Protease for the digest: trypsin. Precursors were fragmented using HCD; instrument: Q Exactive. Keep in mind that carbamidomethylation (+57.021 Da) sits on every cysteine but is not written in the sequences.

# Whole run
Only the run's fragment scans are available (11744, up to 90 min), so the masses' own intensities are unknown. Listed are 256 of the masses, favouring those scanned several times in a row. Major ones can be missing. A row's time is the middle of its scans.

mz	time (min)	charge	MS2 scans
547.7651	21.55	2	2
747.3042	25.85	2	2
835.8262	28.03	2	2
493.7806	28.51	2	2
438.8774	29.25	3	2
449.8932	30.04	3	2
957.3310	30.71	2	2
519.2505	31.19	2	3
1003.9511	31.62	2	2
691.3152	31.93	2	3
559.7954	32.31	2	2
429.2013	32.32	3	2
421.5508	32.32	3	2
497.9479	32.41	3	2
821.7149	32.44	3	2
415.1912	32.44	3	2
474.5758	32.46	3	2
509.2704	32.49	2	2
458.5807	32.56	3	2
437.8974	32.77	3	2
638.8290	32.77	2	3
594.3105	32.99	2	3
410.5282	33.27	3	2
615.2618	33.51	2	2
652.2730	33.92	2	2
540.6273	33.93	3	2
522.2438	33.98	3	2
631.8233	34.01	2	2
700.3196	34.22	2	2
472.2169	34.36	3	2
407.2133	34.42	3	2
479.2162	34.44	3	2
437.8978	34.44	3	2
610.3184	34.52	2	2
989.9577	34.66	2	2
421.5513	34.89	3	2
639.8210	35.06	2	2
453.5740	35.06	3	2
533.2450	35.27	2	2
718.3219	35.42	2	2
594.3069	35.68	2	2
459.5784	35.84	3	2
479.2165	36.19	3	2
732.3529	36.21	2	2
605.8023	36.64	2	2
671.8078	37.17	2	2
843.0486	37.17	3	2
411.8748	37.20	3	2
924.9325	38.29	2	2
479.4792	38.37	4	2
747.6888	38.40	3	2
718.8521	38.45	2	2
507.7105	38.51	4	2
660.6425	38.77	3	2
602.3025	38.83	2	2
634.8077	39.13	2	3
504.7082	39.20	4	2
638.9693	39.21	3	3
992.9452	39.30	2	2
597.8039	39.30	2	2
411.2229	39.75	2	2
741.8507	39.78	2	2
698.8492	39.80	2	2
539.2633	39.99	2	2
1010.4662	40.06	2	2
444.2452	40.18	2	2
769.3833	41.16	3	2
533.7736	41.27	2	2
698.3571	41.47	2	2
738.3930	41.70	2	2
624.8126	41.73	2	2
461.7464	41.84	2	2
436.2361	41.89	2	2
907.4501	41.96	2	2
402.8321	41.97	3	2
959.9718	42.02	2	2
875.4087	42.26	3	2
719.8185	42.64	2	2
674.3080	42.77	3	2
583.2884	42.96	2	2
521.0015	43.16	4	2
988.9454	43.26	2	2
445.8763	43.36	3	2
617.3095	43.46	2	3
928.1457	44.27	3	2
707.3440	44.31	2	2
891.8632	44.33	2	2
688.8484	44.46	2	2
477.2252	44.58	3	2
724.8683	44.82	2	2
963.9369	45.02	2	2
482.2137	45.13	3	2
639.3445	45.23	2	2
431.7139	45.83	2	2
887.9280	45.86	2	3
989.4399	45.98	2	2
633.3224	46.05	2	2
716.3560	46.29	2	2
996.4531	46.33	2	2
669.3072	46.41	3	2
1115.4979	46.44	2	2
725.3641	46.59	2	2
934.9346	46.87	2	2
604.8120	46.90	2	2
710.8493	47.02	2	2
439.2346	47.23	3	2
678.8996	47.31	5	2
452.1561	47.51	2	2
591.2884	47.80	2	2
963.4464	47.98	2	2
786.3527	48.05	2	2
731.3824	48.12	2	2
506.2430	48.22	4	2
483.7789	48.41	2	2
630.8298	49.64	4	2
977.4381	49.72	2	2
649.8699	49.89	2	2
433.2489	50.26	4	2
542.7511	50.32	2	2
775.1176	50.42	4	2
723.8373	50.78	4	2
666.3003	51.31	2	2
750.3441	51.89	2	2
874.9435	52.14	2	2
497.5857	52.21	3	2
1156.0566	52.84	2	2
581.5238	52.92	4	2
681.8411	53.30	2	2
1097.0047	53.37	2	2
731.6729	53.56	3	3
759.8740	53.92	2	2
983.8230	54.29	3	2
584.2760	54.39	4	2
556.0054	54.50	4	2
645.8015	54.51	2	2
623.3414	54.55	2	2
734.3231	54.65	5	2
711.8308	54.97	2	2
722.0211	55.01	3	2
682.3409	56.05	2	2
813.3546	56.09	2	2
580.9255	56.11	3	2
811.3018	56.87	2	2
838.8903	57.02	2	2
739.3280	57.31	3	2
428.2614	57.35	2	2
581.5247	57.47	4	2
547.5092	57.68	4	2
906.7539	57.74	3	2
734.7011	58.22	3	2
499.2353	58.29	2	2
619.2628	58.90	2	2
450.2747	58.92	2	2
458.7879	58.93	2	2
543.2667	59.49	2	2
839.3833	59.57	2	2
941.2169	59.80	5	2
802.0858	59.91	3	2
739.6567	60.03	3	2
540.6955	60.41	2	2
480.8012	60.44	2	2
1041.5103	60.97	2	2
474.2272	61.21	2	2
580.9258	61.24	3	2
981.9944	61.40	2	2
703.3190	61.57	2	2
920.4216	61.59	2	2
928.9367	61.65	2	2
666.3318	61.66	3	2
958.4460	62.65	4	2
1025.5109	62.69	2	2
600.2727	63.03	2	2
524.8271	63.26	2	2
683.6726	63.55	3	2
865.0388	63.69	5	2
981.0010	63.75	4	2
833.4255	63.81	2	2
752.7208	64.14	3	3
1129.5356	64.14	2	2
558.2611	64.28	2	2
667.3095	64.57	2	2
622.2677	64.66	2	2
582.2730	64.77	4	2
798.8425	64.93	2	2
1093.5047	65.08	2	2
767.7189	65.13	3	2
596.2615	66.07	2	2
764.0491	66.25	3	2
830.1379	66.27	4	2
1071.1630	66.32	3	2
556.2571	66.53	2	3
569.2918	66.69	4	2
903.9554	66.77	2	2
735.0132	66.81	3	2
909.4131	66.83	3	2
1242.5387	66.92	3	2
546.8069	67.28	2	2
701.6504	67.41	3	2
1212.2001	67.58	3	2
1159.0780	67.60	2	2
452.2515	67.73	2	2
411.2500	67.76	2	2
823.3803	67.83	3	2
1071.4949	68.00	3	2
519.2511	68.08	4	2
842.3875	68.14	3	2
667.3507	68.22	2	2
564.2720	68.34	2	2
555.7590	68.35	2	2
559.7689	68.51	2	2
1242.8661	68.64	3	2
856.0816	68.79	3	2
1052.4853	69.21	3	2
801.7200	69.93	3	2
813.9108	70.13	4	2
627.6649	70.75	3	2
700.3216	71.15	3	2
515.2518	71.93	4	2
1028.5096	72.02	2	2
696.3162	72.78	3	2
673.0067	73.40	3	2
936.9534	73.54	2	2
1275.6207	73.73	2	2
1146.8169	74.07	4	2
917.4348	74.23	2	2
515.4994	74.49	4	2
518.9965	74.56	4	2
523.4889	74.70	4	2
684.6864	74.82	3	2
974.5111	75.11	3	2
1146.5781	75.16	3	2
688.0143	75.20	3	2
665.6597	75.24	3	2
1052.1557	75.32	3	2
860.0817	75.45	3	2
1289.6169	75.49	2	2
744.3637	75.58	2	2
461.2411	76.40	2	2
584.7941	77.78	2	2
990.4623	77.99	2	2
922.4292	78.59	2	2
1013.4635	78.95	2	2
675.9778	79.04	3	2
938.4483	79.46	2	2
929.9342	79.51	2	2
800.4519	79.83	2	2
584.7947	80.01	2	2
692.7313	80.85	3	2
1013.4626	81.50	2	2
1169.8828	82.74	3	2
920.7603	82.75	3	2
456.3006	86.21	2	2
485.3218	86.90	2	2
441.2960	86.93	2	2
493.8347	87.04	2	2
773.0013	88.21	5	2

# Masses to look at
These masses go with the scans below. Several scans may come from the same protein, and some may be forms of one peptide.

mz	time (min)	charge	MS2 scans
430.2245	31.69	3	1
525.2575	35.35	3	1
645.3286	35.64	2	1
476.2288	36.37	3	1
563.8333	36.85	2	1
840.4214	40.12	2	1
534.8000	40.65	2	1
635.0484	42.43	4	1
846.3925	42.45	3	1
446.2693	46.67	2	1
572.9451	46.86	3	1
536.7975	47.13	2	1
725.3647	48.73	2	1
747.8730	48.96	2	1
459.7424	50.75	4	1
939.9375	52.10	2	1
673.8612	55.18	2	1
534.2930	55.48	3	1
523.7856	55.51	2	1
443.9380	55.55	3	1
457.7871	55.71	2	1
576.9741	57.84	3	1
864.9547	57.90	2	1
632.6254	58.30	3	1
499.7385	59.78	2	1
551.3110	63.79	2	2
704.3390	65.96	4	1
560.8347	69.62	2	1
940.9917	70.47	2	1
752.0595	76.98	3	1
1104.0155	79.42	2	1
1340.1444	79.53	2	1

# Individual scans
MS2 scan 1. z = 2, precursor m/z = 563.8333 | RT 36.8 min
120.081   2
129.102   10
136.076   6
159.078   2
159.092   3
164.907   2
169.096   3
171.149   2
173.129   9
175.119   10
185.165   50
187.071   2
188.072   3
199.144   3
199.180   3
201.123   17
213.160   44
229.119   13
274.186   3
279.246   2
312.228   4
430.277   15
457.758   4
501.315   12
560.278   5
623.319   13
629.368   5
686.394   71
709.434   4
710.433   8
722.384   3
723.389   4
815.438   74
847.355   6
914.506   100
Leading candidate: LVVEGQAGVVR, probability 99%
Annotation:
175.119,y1
274.186,y2
430.277,y4
501.315,y5
629.368,y6
686.394,y7
815.438,y8
914.506,y9
457.758,y9^2
213.160,b2
312.228,b3
185.165,a2
159.078,internal EG-CO
171.149,internal VV-CO
187.071,internal EG
199.144,internal VV
201.123,internal VE-CO
229.119,internal VE

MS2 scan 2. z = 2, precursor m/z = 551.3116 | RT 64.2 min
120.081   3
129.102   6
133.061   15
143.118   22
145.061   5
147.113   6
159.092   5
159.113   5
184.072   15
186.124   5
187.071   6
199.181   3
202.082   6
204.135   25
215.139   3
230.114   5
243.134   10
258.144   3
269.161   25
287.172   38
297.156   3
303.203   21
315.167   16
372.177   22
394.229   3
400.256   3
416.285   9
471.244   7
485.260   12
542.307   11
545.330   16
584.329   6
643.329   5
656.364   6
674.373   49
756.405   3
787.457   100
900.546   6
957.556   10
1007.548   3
Leading candidate: GSGIIEELVGK, probability 99%
Annotation:
147.113,y1
204.135,y2
303.203,y3
416.285,y4
545.330,y5
674.373,y6
787.457,y7
394.229,y7^2
900.546,y8
957.556,y9
145.061,b2
202.082,b3
315.167,b4
129.102,y1-H2O
186.124,y2-H2O
656.364,y6-H2O
184.072,b3-H2O
297.156,b4-H2O
287.172,a4
542.307,precursor-H2O^2
215.139,internal IE-CO
243.134,internal IE
258.144,internal SGI
372.177,internal IEE
471.244,internal EELV
485.260,internal IIEE

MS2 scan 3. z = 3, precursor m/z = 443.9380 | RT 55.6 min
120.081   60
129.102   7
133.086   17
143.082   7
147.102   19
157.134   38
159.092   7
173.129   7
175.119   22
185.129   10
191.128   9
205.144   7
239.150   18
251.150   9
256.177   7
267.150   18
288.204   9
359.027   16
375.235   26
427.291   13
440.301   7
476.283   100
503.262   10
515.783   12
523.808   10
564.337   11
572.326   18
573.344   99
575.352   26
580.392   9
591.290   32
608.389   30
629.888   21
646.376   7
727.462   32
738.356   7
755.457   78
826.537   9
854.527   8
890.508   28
Leading candidate: ALVRPAFVTSLR, probability 99%
Annotation:
175.119,y1
288.204,y2
375.235,y3
476.283,y4
575.352,y5
890.508,y8
523.808,y9^2
573.344,y10^2
629.888,y11^2
185.129,b2
440.301,b4
608.389,b6
755.457,b7
854.527,b8
564.337,y10-H2O^2
157.134,a2
580.392,a6
727.462,a7
826.537,a8
256.177,internal VR
120.081,immonium F

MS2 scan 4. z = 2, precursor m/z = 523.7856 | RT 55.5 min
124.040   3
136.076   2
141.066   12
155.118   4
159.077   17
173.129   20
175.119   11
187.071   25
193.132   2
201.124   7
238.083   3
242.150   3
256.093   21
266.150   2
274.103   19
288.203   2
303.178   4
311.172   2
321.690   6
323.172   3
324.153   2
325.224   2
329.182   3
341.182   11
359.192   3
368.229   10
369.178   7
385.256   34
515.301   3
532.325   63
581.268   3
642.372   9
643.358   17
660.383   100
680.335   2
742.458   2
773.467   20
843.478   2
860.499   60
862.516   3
Leading candidate: GESIQFPLR, probability 99%
Annotation:
175.119,y1
288.203,y2
385.256,y3
532.325,y4
660.383,y5
773.467,y6
860.499,y7
187.071,b2
274.103,b3
368.229,y3-NH3
515.301,y4-NH3
643.358,y5-NH3
843.478,y7-NH3
256.093,b3-H2O
369.178,b4-H2O
159.077,a2
173.129,internal SI-CO
201.124,internal SI
242.150,internal IQ
311.172,internal SIQ-H2O
329.182,internal SIQ

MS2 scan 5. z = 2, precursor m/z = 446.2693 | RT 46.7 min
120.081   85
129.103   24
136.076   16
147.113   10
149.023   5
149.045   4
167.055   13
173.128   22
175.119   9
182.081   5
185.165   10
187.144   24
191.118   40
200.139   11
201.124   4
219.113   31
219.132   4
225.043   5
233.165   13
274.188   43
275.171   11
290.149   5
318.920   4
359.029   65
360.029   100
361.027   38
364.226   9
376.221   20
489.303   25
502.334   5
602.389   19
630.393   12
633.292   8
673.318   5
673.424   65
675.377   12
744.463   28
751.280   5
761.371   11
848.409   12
Leading candidate: FAAILTGAK, probability 99%
Annotation:
147.113,y1
275.171,y3
376.221,y4
489.303,y5
602.389,y6
673.424,y7
744.463,y8
219.113,b2
290.149,b3
129.103,y1-H2O
200.139,y2-H2O
201.124,y2-NH3
364.226,y8-NH3^2
191.118,a2
120.081,immonium F

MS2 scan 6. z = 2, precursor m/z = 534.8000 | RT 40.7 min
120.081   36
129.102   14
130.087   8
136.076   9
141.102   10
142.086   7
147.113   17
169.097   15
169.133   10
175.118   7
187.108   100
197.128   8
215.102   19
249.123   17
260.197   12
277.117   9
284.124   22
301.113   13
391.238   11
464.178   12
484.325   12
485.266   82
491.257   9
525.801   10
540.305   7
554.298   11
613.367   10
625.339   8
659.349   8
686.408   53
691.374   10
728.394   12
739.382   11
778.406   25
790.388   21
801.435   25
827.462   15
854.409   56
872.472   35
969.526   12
Leading candidate: VPADPETLVK, probability 99%
Annotation:
147.113,y1
686.408,y6
801.435,y7
872.472,y8
969.526,y9
485.266,y9^2
197.128,b2
129.102,y1-H2O
130.087,y1-NH3
169.133,a2
284.124,internal PAD
540.305,internal PETLV

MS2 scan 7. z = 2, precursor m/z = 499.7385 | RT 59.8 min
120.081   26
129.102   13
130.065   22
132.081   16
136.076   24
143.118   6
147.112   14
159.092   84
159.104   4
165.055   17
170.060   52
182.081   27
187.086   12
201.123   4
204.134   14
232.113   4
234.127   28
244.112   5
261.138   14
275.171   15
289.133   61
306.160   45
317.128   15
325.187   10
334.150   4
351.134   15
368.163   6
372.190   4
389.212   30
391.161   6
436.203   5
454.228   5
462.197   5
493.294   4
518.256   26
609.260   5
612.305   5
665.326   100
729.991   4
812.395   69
Leading candidate: WFFENAGK, probability 99%
Annotation:
147.112,y1
204.134,y2
275.171,y3
389.212,y4
518.256,y5
665.326,y6
812.395,y7
334.150,b2
129.102,y1-H2O
372.190,y4-NH3
306.160,a2
391.161,internal FEN
462.197,internal FENA
120.081,immonium F
159.092,immonium W

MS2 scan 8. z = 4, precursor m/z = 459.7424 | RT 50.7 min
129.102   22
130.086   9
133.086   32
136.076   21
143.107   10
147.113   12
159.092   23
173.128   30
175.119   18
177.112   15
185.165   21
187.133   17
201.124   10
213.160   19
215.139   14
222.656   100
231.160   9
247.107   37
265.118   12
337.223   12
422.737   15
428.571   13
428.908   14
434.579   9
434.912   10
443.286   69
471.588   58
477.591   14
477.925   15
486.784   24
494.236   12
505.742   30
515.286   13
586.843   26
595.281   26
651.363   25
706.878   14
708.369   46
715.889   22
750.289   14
Leading candidate: EYIEESLKVEGDLRR, probability 99%
Annotation:
175.119,y1
222.656,y3^2
422.737,y7^2
486.784,y8^2
586.843,y10^2
651.363,y11^2
434.579,y11^3
715.889,y12^2
477.591,y12^3
515.286,y13^3
706.878,y12-H2O^2
265.118,a2
136.076,immonium Y
434.912,y11^3+i
477.925,y12^3+i

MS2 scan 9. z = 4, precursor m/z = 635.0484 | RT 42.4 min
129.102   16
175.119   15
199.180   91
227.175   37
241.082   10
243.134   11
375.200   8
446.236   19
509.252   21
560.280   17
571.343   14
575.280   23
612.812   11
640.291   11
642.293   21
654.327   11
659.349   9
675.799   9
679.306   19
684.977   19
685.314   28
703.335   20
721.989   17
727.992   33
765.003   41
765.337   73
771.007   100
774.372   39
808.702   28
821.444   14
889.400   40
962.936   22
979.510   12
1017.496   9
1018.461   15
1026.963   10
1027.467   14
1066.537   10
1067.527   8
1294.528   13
Leading candidate: LLEEQGSSREEFDKDAQEAAER, probability 99%
Annotation:
175.119,y1
375.200,y3
446.236,y4
575.280,y5
703.335,y6
774.372,y7
889.400,y8
1017.496,y9
509.252,y9^2
962.936,y17^2
642.293,y17^3
1026.963,y18^2
684.977,y18^3
727.992,y19^3
771.007,y20^3
808.702,y21^3
227.175,b2
199.180,a2
243.134,internal LE
685.314,y18^3+i
1027.467,y18^2+i

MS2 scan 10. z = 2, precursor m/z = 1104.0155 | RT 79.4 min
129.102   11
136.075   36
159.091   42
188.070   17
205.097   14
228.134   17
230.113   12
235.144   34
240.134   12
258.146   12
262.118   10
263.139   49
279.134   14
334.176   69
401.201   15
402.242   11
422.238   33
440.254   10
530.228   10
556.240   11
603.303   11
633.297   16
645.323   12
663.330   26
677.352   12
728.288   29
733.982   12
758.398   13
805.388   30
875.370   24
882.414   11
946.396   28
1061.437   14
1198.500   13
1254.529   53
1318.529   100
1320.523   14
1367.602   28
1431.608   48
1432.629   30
Leading candidate: YVALTDILGAEDAFGDM[+15.9949]DFK, probability 99%
Annotation:
556.240,y4
728.288,y6
875.370,y7
946.396,y8
1061.437,y9
1318.529,y12
1431.608,y13
263.139,b2
334.176,b3
663.330,b6
129.102,y1-H2O
1254.529,y12-CH4SO
1367.602,y13-CH4SO
645.323,b6-H2O
758.398,b7-H2O
235.144,a2
205.097,internal FG
401.201,internal ALTD
136.075,immonium Y

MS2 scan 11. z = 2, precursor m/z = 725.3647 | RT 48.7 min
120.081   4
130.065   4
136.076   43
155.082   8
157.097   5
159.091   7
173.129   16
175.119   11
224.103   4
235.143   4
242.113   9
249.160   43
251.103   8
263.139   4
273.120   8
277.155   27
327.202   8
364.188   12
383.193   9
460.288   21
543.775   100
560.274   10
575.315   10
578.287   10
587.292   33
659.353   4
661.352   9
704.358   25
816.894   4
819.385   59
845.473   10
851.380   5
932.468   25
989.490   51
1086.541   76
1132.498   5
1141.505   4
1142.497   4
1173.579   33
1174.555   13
Leading candidate: LYSPGIDEDTALR, probability 99%
Annotation:
175.119,y1
460.288,y4
575.315,y5
704.358,y6
819.385,y7
932.468,y8
989.490,y9
1086.541,y10
543.775,y10^2
1173.579,y11
587.292,y11^2
277.155,b2
364.188,b3
578.287,y11-H2O^2
249.160,a2
155.082,internal PG
224.103,internal SPG-H2O
242.113,internal SPG
251.103,internal YS
383.193,internal PGID
136.076,immonium Y

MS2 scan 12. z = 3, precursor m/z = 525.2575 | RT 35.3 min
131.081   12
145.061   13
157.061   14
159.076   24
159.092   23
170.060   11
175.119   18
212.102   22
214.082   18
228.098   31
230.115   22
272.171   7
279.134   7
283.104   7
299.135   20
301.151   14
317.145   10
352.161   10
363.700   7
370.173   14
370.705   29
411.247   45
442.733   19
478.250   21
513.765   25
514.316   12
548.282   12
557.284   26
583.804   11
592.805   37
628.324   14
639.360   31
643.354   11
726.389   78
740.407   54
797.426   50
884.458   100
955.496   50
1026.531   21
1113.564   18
Leading candidate: GSSSAASAASASIDHVR, probability 99%
Annotation:
175.119,y1
411.247,y3
639.360,y5
726.389,y6
363.700,y6^2
797.426,y7
884.458,y8
442.733,y8^2
955.496,y9
478.250,y9^2
1026.531,y10
513.765,y10^2
1113.564,y11
557.284,y11^2
592.805,y12^2
628.324,y13^2
145.061,b2
548.282,y11-H2O^2
583.804,y12-H2O^2
214.082,b3-H2O
131.081,internal SA-CO
159.076,internal SA
212.102,internal SAA-H2O
230.115,internal SAA
301.151,internal AASA
317.145,internal SSAA
352.161,internal DHV

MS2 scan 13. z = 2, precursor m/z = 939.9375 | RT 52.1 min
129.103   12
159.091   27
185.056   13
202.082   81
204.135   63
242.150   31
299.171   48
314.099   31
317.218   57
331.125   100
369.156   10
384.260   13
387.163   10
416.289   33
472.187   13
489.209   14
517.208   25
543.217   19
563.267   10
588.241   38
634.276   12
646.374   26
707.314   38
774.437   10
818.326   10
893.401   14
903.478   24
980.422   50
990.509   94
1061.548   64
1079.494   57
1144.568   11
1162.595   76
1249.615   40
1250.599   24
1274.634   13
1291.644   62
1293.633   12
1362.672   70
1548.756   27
Leading candidate: SNEWAETASEQTEVLGK, probability 99%
Annotation:
204.135,y2
317.218,y3
416.289,y4
646.374,y6
774.437,y7
903.478,y8
990.509,y9
1061.548,y10
1162.595,y11
1291.644,y12
1362.672,y13
1548.756,y14
202.082,b2
331.125,b3
517.208,b4
588.241,b5
818.326,b7
129.103,y1-H2O
185.056,b2-NH3
314.099,b3-NH3
489.209,a4
159.091,immonium W

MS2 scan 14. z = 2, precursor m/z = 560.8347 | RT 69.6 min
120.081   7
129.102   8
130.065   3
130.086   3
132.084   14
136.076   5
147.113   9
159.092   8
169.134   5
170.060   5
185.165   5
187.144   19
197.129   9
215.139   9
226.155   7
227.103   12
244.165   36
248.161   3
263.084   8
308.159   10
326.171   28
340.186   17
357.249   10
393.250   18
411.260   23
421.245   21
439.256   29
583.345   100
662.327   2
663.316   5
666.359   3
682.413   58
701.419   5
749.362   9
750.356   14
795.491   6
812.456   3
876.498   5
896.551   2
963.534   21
Leading candidate: [-17.0265]-QITIVPELPK, probability 99%
Annotation:
147.113,y1
244.165,y2
357.249,y3
583.345,y5
682.413,y6
795.491,y7
896.551,y8
326.171,b3
439.256,b4
129.102,y1-H2O
130.086,y1-NH3
226.155,y2-H2O
308.159,b3-H2O
421.245,b4-H2O
197.129,a2
411.260,a4
187.144,internal IT-CO
215.139,internal IT
227.103,internal PE
340.186,internal PEL

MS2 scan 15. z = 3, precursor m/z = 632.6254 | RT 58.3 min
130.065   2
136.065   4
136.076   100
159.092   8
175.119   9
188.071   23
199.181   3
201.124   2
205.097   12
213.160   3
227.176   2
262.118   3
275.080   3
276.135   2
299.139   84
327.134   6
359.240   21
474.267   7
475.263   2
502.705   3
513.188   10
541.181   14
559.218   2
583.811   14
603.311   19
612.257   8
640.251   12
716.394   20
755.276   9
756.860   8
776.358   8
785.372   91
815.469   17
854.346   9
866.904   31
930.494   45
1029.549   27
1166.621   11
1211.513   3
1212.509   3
Leading candidate: YYGGCEHVDVIEDLAR, probability 99%
Annotation:
175.119,y1
359.240,y3
474.267,y4
603.311,y5
716.394,y6
815.469,y7
930.494,y8
1029.549,y9
1166.621,y10
583.811,y10^2
756.860,y13^2
785.372,y14^2
866.904,y15^2
327.134,b2
776.358,y14-H2O^2
299.139,a2
213.160,internal VI
275.080,internal GGC
136.076,immonium Y

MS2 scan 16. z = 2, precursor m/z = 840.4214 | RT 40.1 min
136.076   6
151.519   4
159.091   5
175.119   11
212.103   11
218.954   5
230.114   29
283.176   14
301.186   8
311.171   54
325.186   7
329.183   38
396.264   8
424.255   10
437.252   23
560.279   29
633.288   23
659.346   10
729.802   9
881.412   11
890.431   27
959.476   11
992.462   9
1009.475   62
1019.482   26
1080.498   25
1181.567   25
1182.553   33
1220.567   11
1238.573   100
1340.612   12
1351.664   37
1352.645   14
Leading candidate: GATVIGTAGASNQDYVR, probability 99%
Annotation:
175.119,y1
437.252,y3
881.412,y7
1009.475,y9
1080.498,y10
1181.567,y11
1238.573,y12
1351.664,y13
230.114,b3
329.183,b4
1220.567,y12-H2O
212.103,b3-H2O
311.171,b4-H2O
424.255,b5-H2O
301.186,a4
136.076,immonium Y

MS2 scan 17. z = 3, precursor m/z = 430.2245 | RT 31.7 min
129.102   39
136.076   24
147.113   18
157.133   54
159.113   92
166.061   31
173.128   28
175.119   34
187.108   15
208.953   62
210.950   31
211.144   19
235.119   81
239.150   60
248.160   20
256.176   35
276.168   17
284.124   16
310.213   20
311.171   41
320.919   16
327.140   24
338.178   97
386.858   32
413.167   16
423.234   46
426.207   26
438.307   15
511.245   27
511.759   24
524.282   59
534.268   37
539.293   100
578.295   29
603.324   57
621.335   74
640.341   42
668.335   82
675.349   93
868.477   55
Leading candidate: VRPGEEPTFTR, probability 98%
Annotation:
175.119,y1
276.168,y2
423.234,y3
524.282,y4
621.335,y5
311.171,y5^2
256.176,b2
539.293,b5
668.335,b6
603.324,y5-H2O
239.150,b2-NH3
640.341,a6
284.124,internal PGE
413.167,internal PGEE

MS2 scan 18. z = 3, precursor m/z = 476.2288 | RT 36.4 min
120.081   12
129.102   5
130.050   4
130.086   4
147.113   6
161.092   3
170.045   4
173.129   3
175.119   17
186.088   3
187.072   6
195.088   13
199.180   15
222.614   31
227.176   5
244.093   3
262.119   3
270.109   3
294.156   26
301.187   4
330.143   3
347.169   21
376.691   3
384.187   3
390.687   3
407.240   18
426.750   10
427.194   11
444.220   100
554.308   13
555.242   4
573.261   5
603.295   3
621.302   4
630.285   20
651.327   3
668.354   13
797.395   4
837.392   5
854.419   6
Leading candidate: GHVIFNEGEPGDR, probability 99%
Annotation:
175.119,y1
347.169,y3
444.220,y4
222.614,y4^2
573.261,y5
630.285,y6
195.088,b2
294.156,b3
407.240,b4
554.308,b5
668.354,b6
797.395,b7
854.419,b8
330.143,y3-NH3
427.194,y4-NH3
651.327,b6-NH3
390.687,b7-NH3^2
837.392,b8-NH3
187.072,internal EG
244.093,internal NE
262.119,internal FN
270.109,internal PGD
120.081,immonium F

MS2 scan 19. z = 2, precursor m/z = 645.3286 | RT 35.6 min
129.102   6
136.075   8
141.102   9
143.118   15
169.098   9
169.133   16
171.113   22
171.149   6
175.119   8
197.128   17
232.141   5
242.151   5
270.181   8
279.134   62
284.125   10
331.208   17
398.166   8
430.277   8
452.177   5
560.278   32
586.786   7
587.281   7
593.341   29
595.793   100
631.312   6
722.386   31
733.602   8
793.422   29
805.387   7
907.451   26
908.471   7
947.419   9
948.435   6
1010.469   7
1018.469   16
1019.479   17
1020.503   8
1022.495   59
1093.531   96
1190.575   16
Leading candidate: VPADNAEYVGVR, probability 99%
Annotation:
175.119,y1
331.208,y3
430.277,y4
593.341,y5
722.386,y6
793.422,y7
907.451,y8
1022.495,y9
1093.531,y10
1190.575,y11
595.793,y11^2
197.128,b2
586.786,y11-H2O^2
587.281,y11-NH3^2
169.133,a2
141.102,internal PA-CO
169.098,internal PA
284.125,internal PAD
398.166,internal PADN
136.075,immonium Y

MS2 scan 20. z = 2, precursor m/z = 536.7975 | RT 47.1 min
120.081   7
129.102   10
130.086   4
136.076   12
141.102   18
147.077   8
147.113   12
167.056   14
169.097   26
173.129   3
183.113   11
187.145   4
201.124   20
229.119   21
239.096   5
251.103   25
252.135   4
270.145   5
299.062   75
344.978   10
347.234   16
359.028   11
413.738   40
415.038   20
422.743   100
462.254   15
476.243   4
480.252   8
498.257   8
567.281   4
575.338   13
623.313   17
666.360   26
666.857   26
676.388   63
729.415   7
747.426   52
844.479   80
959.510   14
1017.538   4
Leading candidate: IDPATIDSLK, probability 99%
Annotation:
147.113,y1
462.254,y4
575.338,y5
676.388,y6
747.426,y7
844.479,y8
422.743,y8^2
959.510,y9
480.252,y9^2
229.119,b2
498.257,b5
129.102,y1-H2O
130.086,y1-NH3
729.415,y7-H2O
413.738,y8-H2O^2
201.124,a2
141.102,internal PA-CO
169.097,internal PA
252.135,internal PAT-H2O
270.145,internal PAT

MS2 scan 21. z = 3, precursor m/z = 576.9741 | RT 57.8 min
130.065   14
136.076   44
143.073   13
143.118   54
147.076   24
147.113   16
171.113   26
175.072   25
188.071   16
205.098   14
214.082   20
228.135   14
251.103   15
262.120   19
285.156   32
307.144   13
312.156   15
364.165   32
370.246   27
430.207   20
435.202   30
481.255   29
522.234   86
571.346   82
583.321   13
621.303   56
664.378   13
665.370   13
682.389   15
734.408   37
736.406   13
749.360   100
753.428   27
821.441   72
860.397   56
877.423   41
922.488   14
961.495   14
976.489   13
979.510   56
Leading candidate: GIGGLGINAVQGAVSAGCK, probability 99%
Annotation:
147.113,y1
307.144,y2
364.165,y3
435.202,y4
522.234,y5
621.303,y6
749.360,y8
877.423,y9
976.489,y10
171.113,b2
228.135,b3
285.156,b4
682.389,b8
753.428,b9
860.397,y9-NH3
430.207,y9-H2O^2
664.378,b8-H2O
736.406,b9-NH3
143.118,a2

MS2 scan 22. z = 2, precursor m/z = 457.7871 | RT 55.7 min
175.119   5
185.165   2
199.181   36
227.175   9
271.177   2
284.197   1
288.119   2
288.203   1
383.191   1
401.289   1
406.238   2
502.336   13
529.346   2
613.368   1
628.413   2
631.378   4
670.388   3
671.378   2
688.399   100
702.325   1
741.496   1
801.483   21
Leading candidate: LLGDKVAAK, probability 80%
Annotation:
631.378,y6
688.399,y7
801.483,y8
227.175,b2
284.197,b3
271.177,y3-H2O
613.368,y6-H2O
670.388,y7-H2O
671.378,y7-NH3
199.181,a2

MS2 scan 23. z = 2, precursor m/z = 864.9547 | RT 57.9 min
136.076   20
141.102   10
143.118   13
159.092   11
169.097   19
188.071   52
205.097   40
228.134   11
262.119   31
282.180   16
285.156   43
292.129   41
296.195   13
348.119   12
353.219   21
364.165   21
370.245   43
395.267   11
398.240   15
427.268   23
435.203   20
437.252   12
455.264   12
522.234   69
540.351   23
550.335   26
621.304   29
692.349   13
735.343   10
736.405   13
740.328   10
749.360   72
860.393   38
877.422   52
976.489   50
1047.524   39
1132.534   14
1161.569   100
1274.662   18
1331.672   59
The same neutral mass as scan 21, in a different charge state and at about the same time. Recurring here: scan 21's b4, y3, y4, y5, y6, y8, y9 and y10.
Leading candidate: GIGGLGINAVQGAVSAGCK, probability 99%
Annotation:
364.165,y3
435.203,y4
522.234,y5
621.304,y6
749.360,y8
877.422,y9
976.489,y10
1047.524,y11
1161.569,y12
1274.662,y13
1331.672,y14
228.134,b3
285.156,b4
398.240,b5
455.264,b6
860.393,y9-NH3
437.252,b6-H2O
550.335,b7-H2O
736.405,b9-NH3
143.118,a2
370.245,a5
427.268,a6

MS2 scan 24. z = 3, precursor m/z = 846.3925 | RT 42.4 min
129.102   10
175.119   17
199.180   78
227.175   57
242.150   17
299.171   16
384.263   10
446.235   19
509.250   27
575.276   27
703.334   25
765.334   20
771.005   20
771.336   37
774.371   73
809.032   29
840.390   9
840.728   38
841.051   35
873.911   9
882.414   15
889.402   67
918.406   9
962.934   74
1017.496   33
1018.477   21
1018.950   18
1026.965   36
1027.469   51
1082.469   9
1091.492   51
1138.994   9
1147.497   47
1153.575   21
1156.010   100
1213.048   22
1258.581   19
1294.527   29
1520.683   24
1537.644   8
Same neutral mass as scan 9, at another charge and at about the same time. The peaks in common include that scan's y6, y7, y8, y9, y9^2, y17^2, y18^2 and y20^3.
Leading candidate: LLEEQGSSREEFDKDAQEAAER, probability 99%
Annotation:
175.119,y1
446.235,y4
575.276,y5
703.334,y6
774.371,y7
889.402,y8
1017.496,y9
509.250,y9^2
962.934,y17^2
1026.965,y18^2
1091.492,y19^2
1156.010,y20^2
771.005,y20^3
227.175,b2
1258.581,b11
1520.683,b13
882.414,b15^2
1082.469,y19-H2O^2
1147.497,y20-NH3^2
199.180,a2
840.390,precursor-H2O^3
840.728,precursor-NH3^3
771.336,y20^3+i
1027.469,y18^2+i

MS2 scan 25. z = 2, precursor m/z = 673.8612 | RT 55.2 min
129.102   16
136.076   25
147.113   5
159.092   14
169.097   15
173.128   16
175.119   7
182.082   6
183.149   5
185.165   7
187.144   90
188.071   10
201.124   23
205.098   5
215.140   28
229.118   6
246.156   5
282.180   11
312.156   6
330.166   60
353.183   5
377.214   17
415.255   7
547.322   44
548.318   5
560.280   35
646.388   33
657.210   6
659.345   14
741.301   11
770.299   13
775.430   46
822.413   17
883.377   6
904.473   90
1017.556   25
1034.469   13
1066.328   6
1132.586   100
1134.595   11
Leading candidate: TLDIEEVGITTR, probability 99%
Annotation:
175.119,y1
377.214,y3
547.322,y5
646.388,y6
775.430,y7
904.473,y8
1017.556,y9
1132.586,y10
215.140,b2
330.166,b3
312.156,b3-H2O
187.144,a2
201.124,internal LD-CO
229.118,internal LD

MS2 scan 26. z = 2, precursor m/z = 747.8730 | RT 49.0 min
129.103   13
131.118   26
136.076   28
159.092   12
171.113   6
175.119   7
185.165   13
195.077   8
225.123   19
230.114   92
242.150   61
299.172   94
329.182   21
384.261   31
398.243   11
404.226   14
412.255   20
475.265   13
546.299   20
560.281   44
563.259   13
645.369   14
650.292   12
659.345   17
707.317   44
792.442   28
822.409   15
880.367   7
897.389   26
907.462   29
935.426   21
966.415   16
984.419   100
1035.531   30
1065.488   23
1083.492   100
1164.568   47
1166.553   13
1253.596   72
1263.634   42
Leading candidate: TQVEQDFVAATGAR selected as M+2, probability 99%
Annotation:
175.119,y1
404.226,y4
475.265,y5
546.299,y6
645.369,y7
792.442,y8
907.462,y9
1035.531,y10
1164.568,y11
1263.634,y12
230.114,b2
329.182,b3
242.150,internal VAA

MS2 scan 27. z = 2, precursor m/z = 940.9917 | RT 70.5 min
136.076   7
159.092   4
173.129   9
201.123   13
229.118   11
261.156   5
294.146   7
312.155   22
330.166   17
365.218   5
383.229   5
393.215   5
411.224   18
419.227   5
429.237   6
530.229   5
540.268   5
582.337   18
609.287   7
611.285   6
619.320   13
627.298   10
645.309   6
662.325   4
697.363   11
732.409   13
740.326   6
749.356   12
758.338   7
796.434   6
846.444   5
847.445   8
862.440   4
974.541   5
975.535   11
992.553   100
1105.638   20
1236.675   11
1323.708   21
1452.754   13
Leading candidate: EVTVESMIPVVDHAINK, probability 99%
Annotation:
261.156,y2
582.337,y5
697.363,y6
796.434,y7
992.553,y9
1105.638,y10
1236.675,y11
1323.708,y12
1452.754,y13
229.118,b2
330.166,b3
429.237,b4
645.309,b6
974.541,y9-H2O
975.535,y9-NH3
312.155,b3-H2O
411.224,b4-H2O
540.268,b5-H2O
627.298,b6-H2O
758.338,b7-H2O
201.123,a2
619.320,internal PVVDHA

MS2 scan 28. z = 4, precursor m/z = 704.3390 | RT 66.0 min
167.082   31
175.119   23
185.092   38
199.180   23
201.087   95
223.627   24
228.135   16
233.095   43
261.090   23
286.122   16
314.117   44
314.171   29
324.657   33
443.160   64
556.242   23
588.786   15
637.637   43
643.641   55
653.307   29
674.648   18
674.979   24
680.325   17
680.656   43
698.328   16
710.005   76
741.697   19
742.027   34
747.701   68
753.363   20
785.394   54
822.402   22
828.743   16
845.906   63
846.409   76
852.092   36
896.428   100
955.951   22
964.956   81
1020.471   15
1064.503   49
Leading candidate: EMAELIAQHTGQTVEQITADSDRDR, probability 99%
Annotation:
175.119,y1
223.627,y3^2
324.657,y5^2
588.786,y10^2
653.307,y11^2
753.363,y13^2
845.906,y15^2
896.428,y16^2
964.956,y17^2
643.641,y17^3
1064.503,y19^2
710.005,y19^3
747.701,y20^3
785.394,y21^3
852.092,y23^3
261.090,b2
955.951,y17-H2O^2
1020.471,y18-NH3^2
314.117,b3-H2O
443.160,b4-H2O
556.242,b5-H2O
233.095,a2
201.087,internal AE
314.171,internal AEL
846.409,y15^2+i

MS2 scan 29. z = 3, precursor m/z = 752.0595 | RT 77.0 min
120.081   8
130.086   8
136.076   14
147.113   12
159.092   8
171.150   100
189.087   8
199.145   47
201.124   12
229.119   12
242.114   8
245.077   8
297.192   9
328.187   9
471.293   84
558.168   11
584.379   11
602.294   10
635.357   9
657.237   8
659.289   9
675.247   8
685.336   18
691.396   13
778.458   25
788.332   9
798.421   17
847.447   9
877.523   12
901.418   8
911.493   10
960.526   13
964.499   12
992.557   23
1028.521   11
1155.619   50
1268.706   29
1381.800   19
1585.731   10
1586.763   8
Leading candidate: VVESDEDVLLYDVGHIPGAVK, probability 99%
Annotation:
147.113,y1
471.293,y5
584.379,y6
778.458,y8
877.523,y9
992.557,y10
1155.619,y11
1268.706,y12
1381.800,y13
691.396,y13^2
1028.521,y19^2
199.145,b2
328.187,b3
659.289,b6
130.086,y1-NH3
171.150,a2
201.124,internal VE-CO
229.119,internal VE
245.077,internal DE
136.076,immonium Y

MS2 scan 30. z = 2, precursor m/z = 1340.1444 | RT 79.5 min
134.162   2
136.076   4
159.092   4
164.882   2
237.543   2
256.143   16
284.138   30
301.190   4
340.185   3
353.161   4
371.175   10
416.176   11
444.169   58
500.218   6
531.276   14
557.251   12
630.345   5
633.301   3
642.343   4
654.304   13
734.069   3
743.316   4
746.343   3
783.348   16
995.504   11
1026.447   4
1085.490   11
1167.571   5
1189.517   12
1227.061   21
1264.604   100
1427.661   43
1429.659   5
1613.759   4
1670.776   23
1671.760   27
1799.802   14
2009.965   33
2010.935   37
Leading candidate: ILPWCPIEGWYPGDTTYVTEGPK, probability 99%
Annotation:
301.190,y3
531.276,y5
630.345,y6
995.504,y9
1167.571,y11
1264.604,y12
1427.661,y13
1613.759,y14
1670.776,y15
1799.802,y16
2009.965,y18
1085.490,y19^2
1227.061,y21^2
256.143,internal PW-CO
284.138,internal PW
340.185,internal PIE
371.175,internal CPI
444.169,internal PWC
500.218,internal CPIE
557.251,internal LPWC
654.304,internal PWCPI
783.348,internal PWCPIE
136.076,immonium Y
159.092,immonium W

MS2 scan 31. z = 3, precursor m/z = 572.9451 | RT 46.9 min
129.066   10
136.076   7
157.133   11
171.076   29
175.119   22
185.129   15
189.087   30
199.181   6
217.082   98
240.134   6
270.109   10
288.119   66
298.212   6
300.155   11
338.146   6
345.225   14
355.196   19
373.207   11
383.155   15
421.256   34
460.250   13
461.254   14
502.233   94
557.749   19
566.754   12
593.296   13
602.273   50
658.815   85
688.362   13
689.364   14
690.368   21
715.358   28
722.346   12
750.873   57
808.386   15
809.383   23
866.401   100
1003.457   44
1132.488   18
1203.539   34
Leading candidate: TDALIAEHGSEGDFVR, probability 99%
Annotation:
175.119,y1
421.256,y3
722.346,y6
809.383,y7
866.401,y8
1003.457,y9
502.233,y9^2
566.754,y10^2
1203.539,y11
602.273,y11^2
658.815,y12^2
715.358,y13^2
750.873,y14^2
808.386,y15^2
217.082,b2
288.119,b3
557.749,y10-H2O^2
270.109,b3-H2O
189.087,a2
157.133,internal AL-CO
185.129,internal AL
298.212,internal ALI
300.155,internal DAL
338.146,internal AEH

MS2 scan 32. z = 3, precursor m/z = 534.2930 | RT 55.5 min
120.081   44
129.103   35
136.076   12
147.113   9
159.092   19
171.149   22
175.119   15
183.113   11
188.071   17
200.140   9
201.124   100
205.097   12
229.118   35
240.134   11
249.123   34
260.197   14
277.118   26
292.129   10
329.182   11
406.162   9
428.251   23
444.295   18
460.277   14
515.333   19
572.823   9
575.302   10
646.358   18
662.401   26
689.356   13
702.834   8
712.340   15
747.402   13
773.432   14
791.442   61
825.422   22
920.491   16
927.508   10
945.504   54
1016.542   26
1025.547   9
Leading candidate: DLVEKAPTTWAELK, probability 99%
Annotation:
147.113,y1
260.197,y2
460.277,y4
646.358,y5
747.402,y6
945.504,y8
1016.542,y9
572.823,y10^2
229.118,b2
129.103,y1-H2O
201.124,a2
329.182,internal EKA
428.251,internal VEKA
159.092,immonium W

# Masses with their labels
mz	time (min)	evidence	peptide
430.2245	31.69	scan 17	VRPGEEPTFTR
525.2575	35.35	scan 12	GSSSAASAASASIDHVR
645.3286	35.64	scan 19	VPADNAEYVGVR
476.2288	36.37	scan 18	GHVIFNEGEPGDR
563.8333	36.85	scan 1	LVVEGQAGVVR
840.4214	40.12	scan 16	GATVIGTAGASNQDYVR
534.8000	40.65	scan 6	VPADPETLVK
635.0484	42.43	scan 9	LLEEQGSSREEFDKDAQEAAER
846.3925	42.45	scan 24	LLEEQGSSREEFDKDAQEAAER
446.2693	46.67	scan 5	FAAILTGAK
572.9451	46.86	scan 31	TDALIAEHGSEGDFVR
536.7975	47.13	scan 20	IDPATIDSLK
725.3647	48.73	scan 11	LYSPGIDEDTALR
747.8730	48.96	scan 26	TQVEQDFVAATGAR selected as M+2
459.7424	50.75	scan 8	EYIEESLKVEGDLRR
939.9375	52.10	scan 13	SNEWAETASEQTEVLGK
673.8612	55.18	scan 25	TLDIEEVGITTR
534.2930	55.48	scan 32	DLVEKAPTTWAELK
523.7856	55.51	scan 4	GESIQFPLR
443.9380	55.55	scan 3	ALVRPAFVTSLR
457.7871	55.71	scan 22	LLGDKVAAK (uncertain)
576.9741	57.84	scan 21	GIGGLGINAVQGAVSAGCK
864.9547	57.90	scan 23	GIGGLGINAVQGAVSAGCK
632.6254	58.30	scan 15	YYGGCEHVDVIEDLAR
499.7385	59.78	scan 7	WFFENAGK
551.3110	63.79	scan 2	GSGIIEELVGK
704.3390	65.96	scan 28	EMAELIAQHTGQTVEQITADSDRDR
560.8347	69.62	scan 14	[-17.0265]-QITIVPELPK
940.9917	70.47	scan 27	EVTVESMIPVVDHAINK
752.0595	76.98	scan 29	VVESDEDVLLYDVGHIPGAVK
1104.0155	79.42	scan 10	YVALTDILGAEDAFGDM[+15.9949]DFK
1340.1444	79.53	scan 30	ILPWCPIEGWYPGDTTYVTEGPK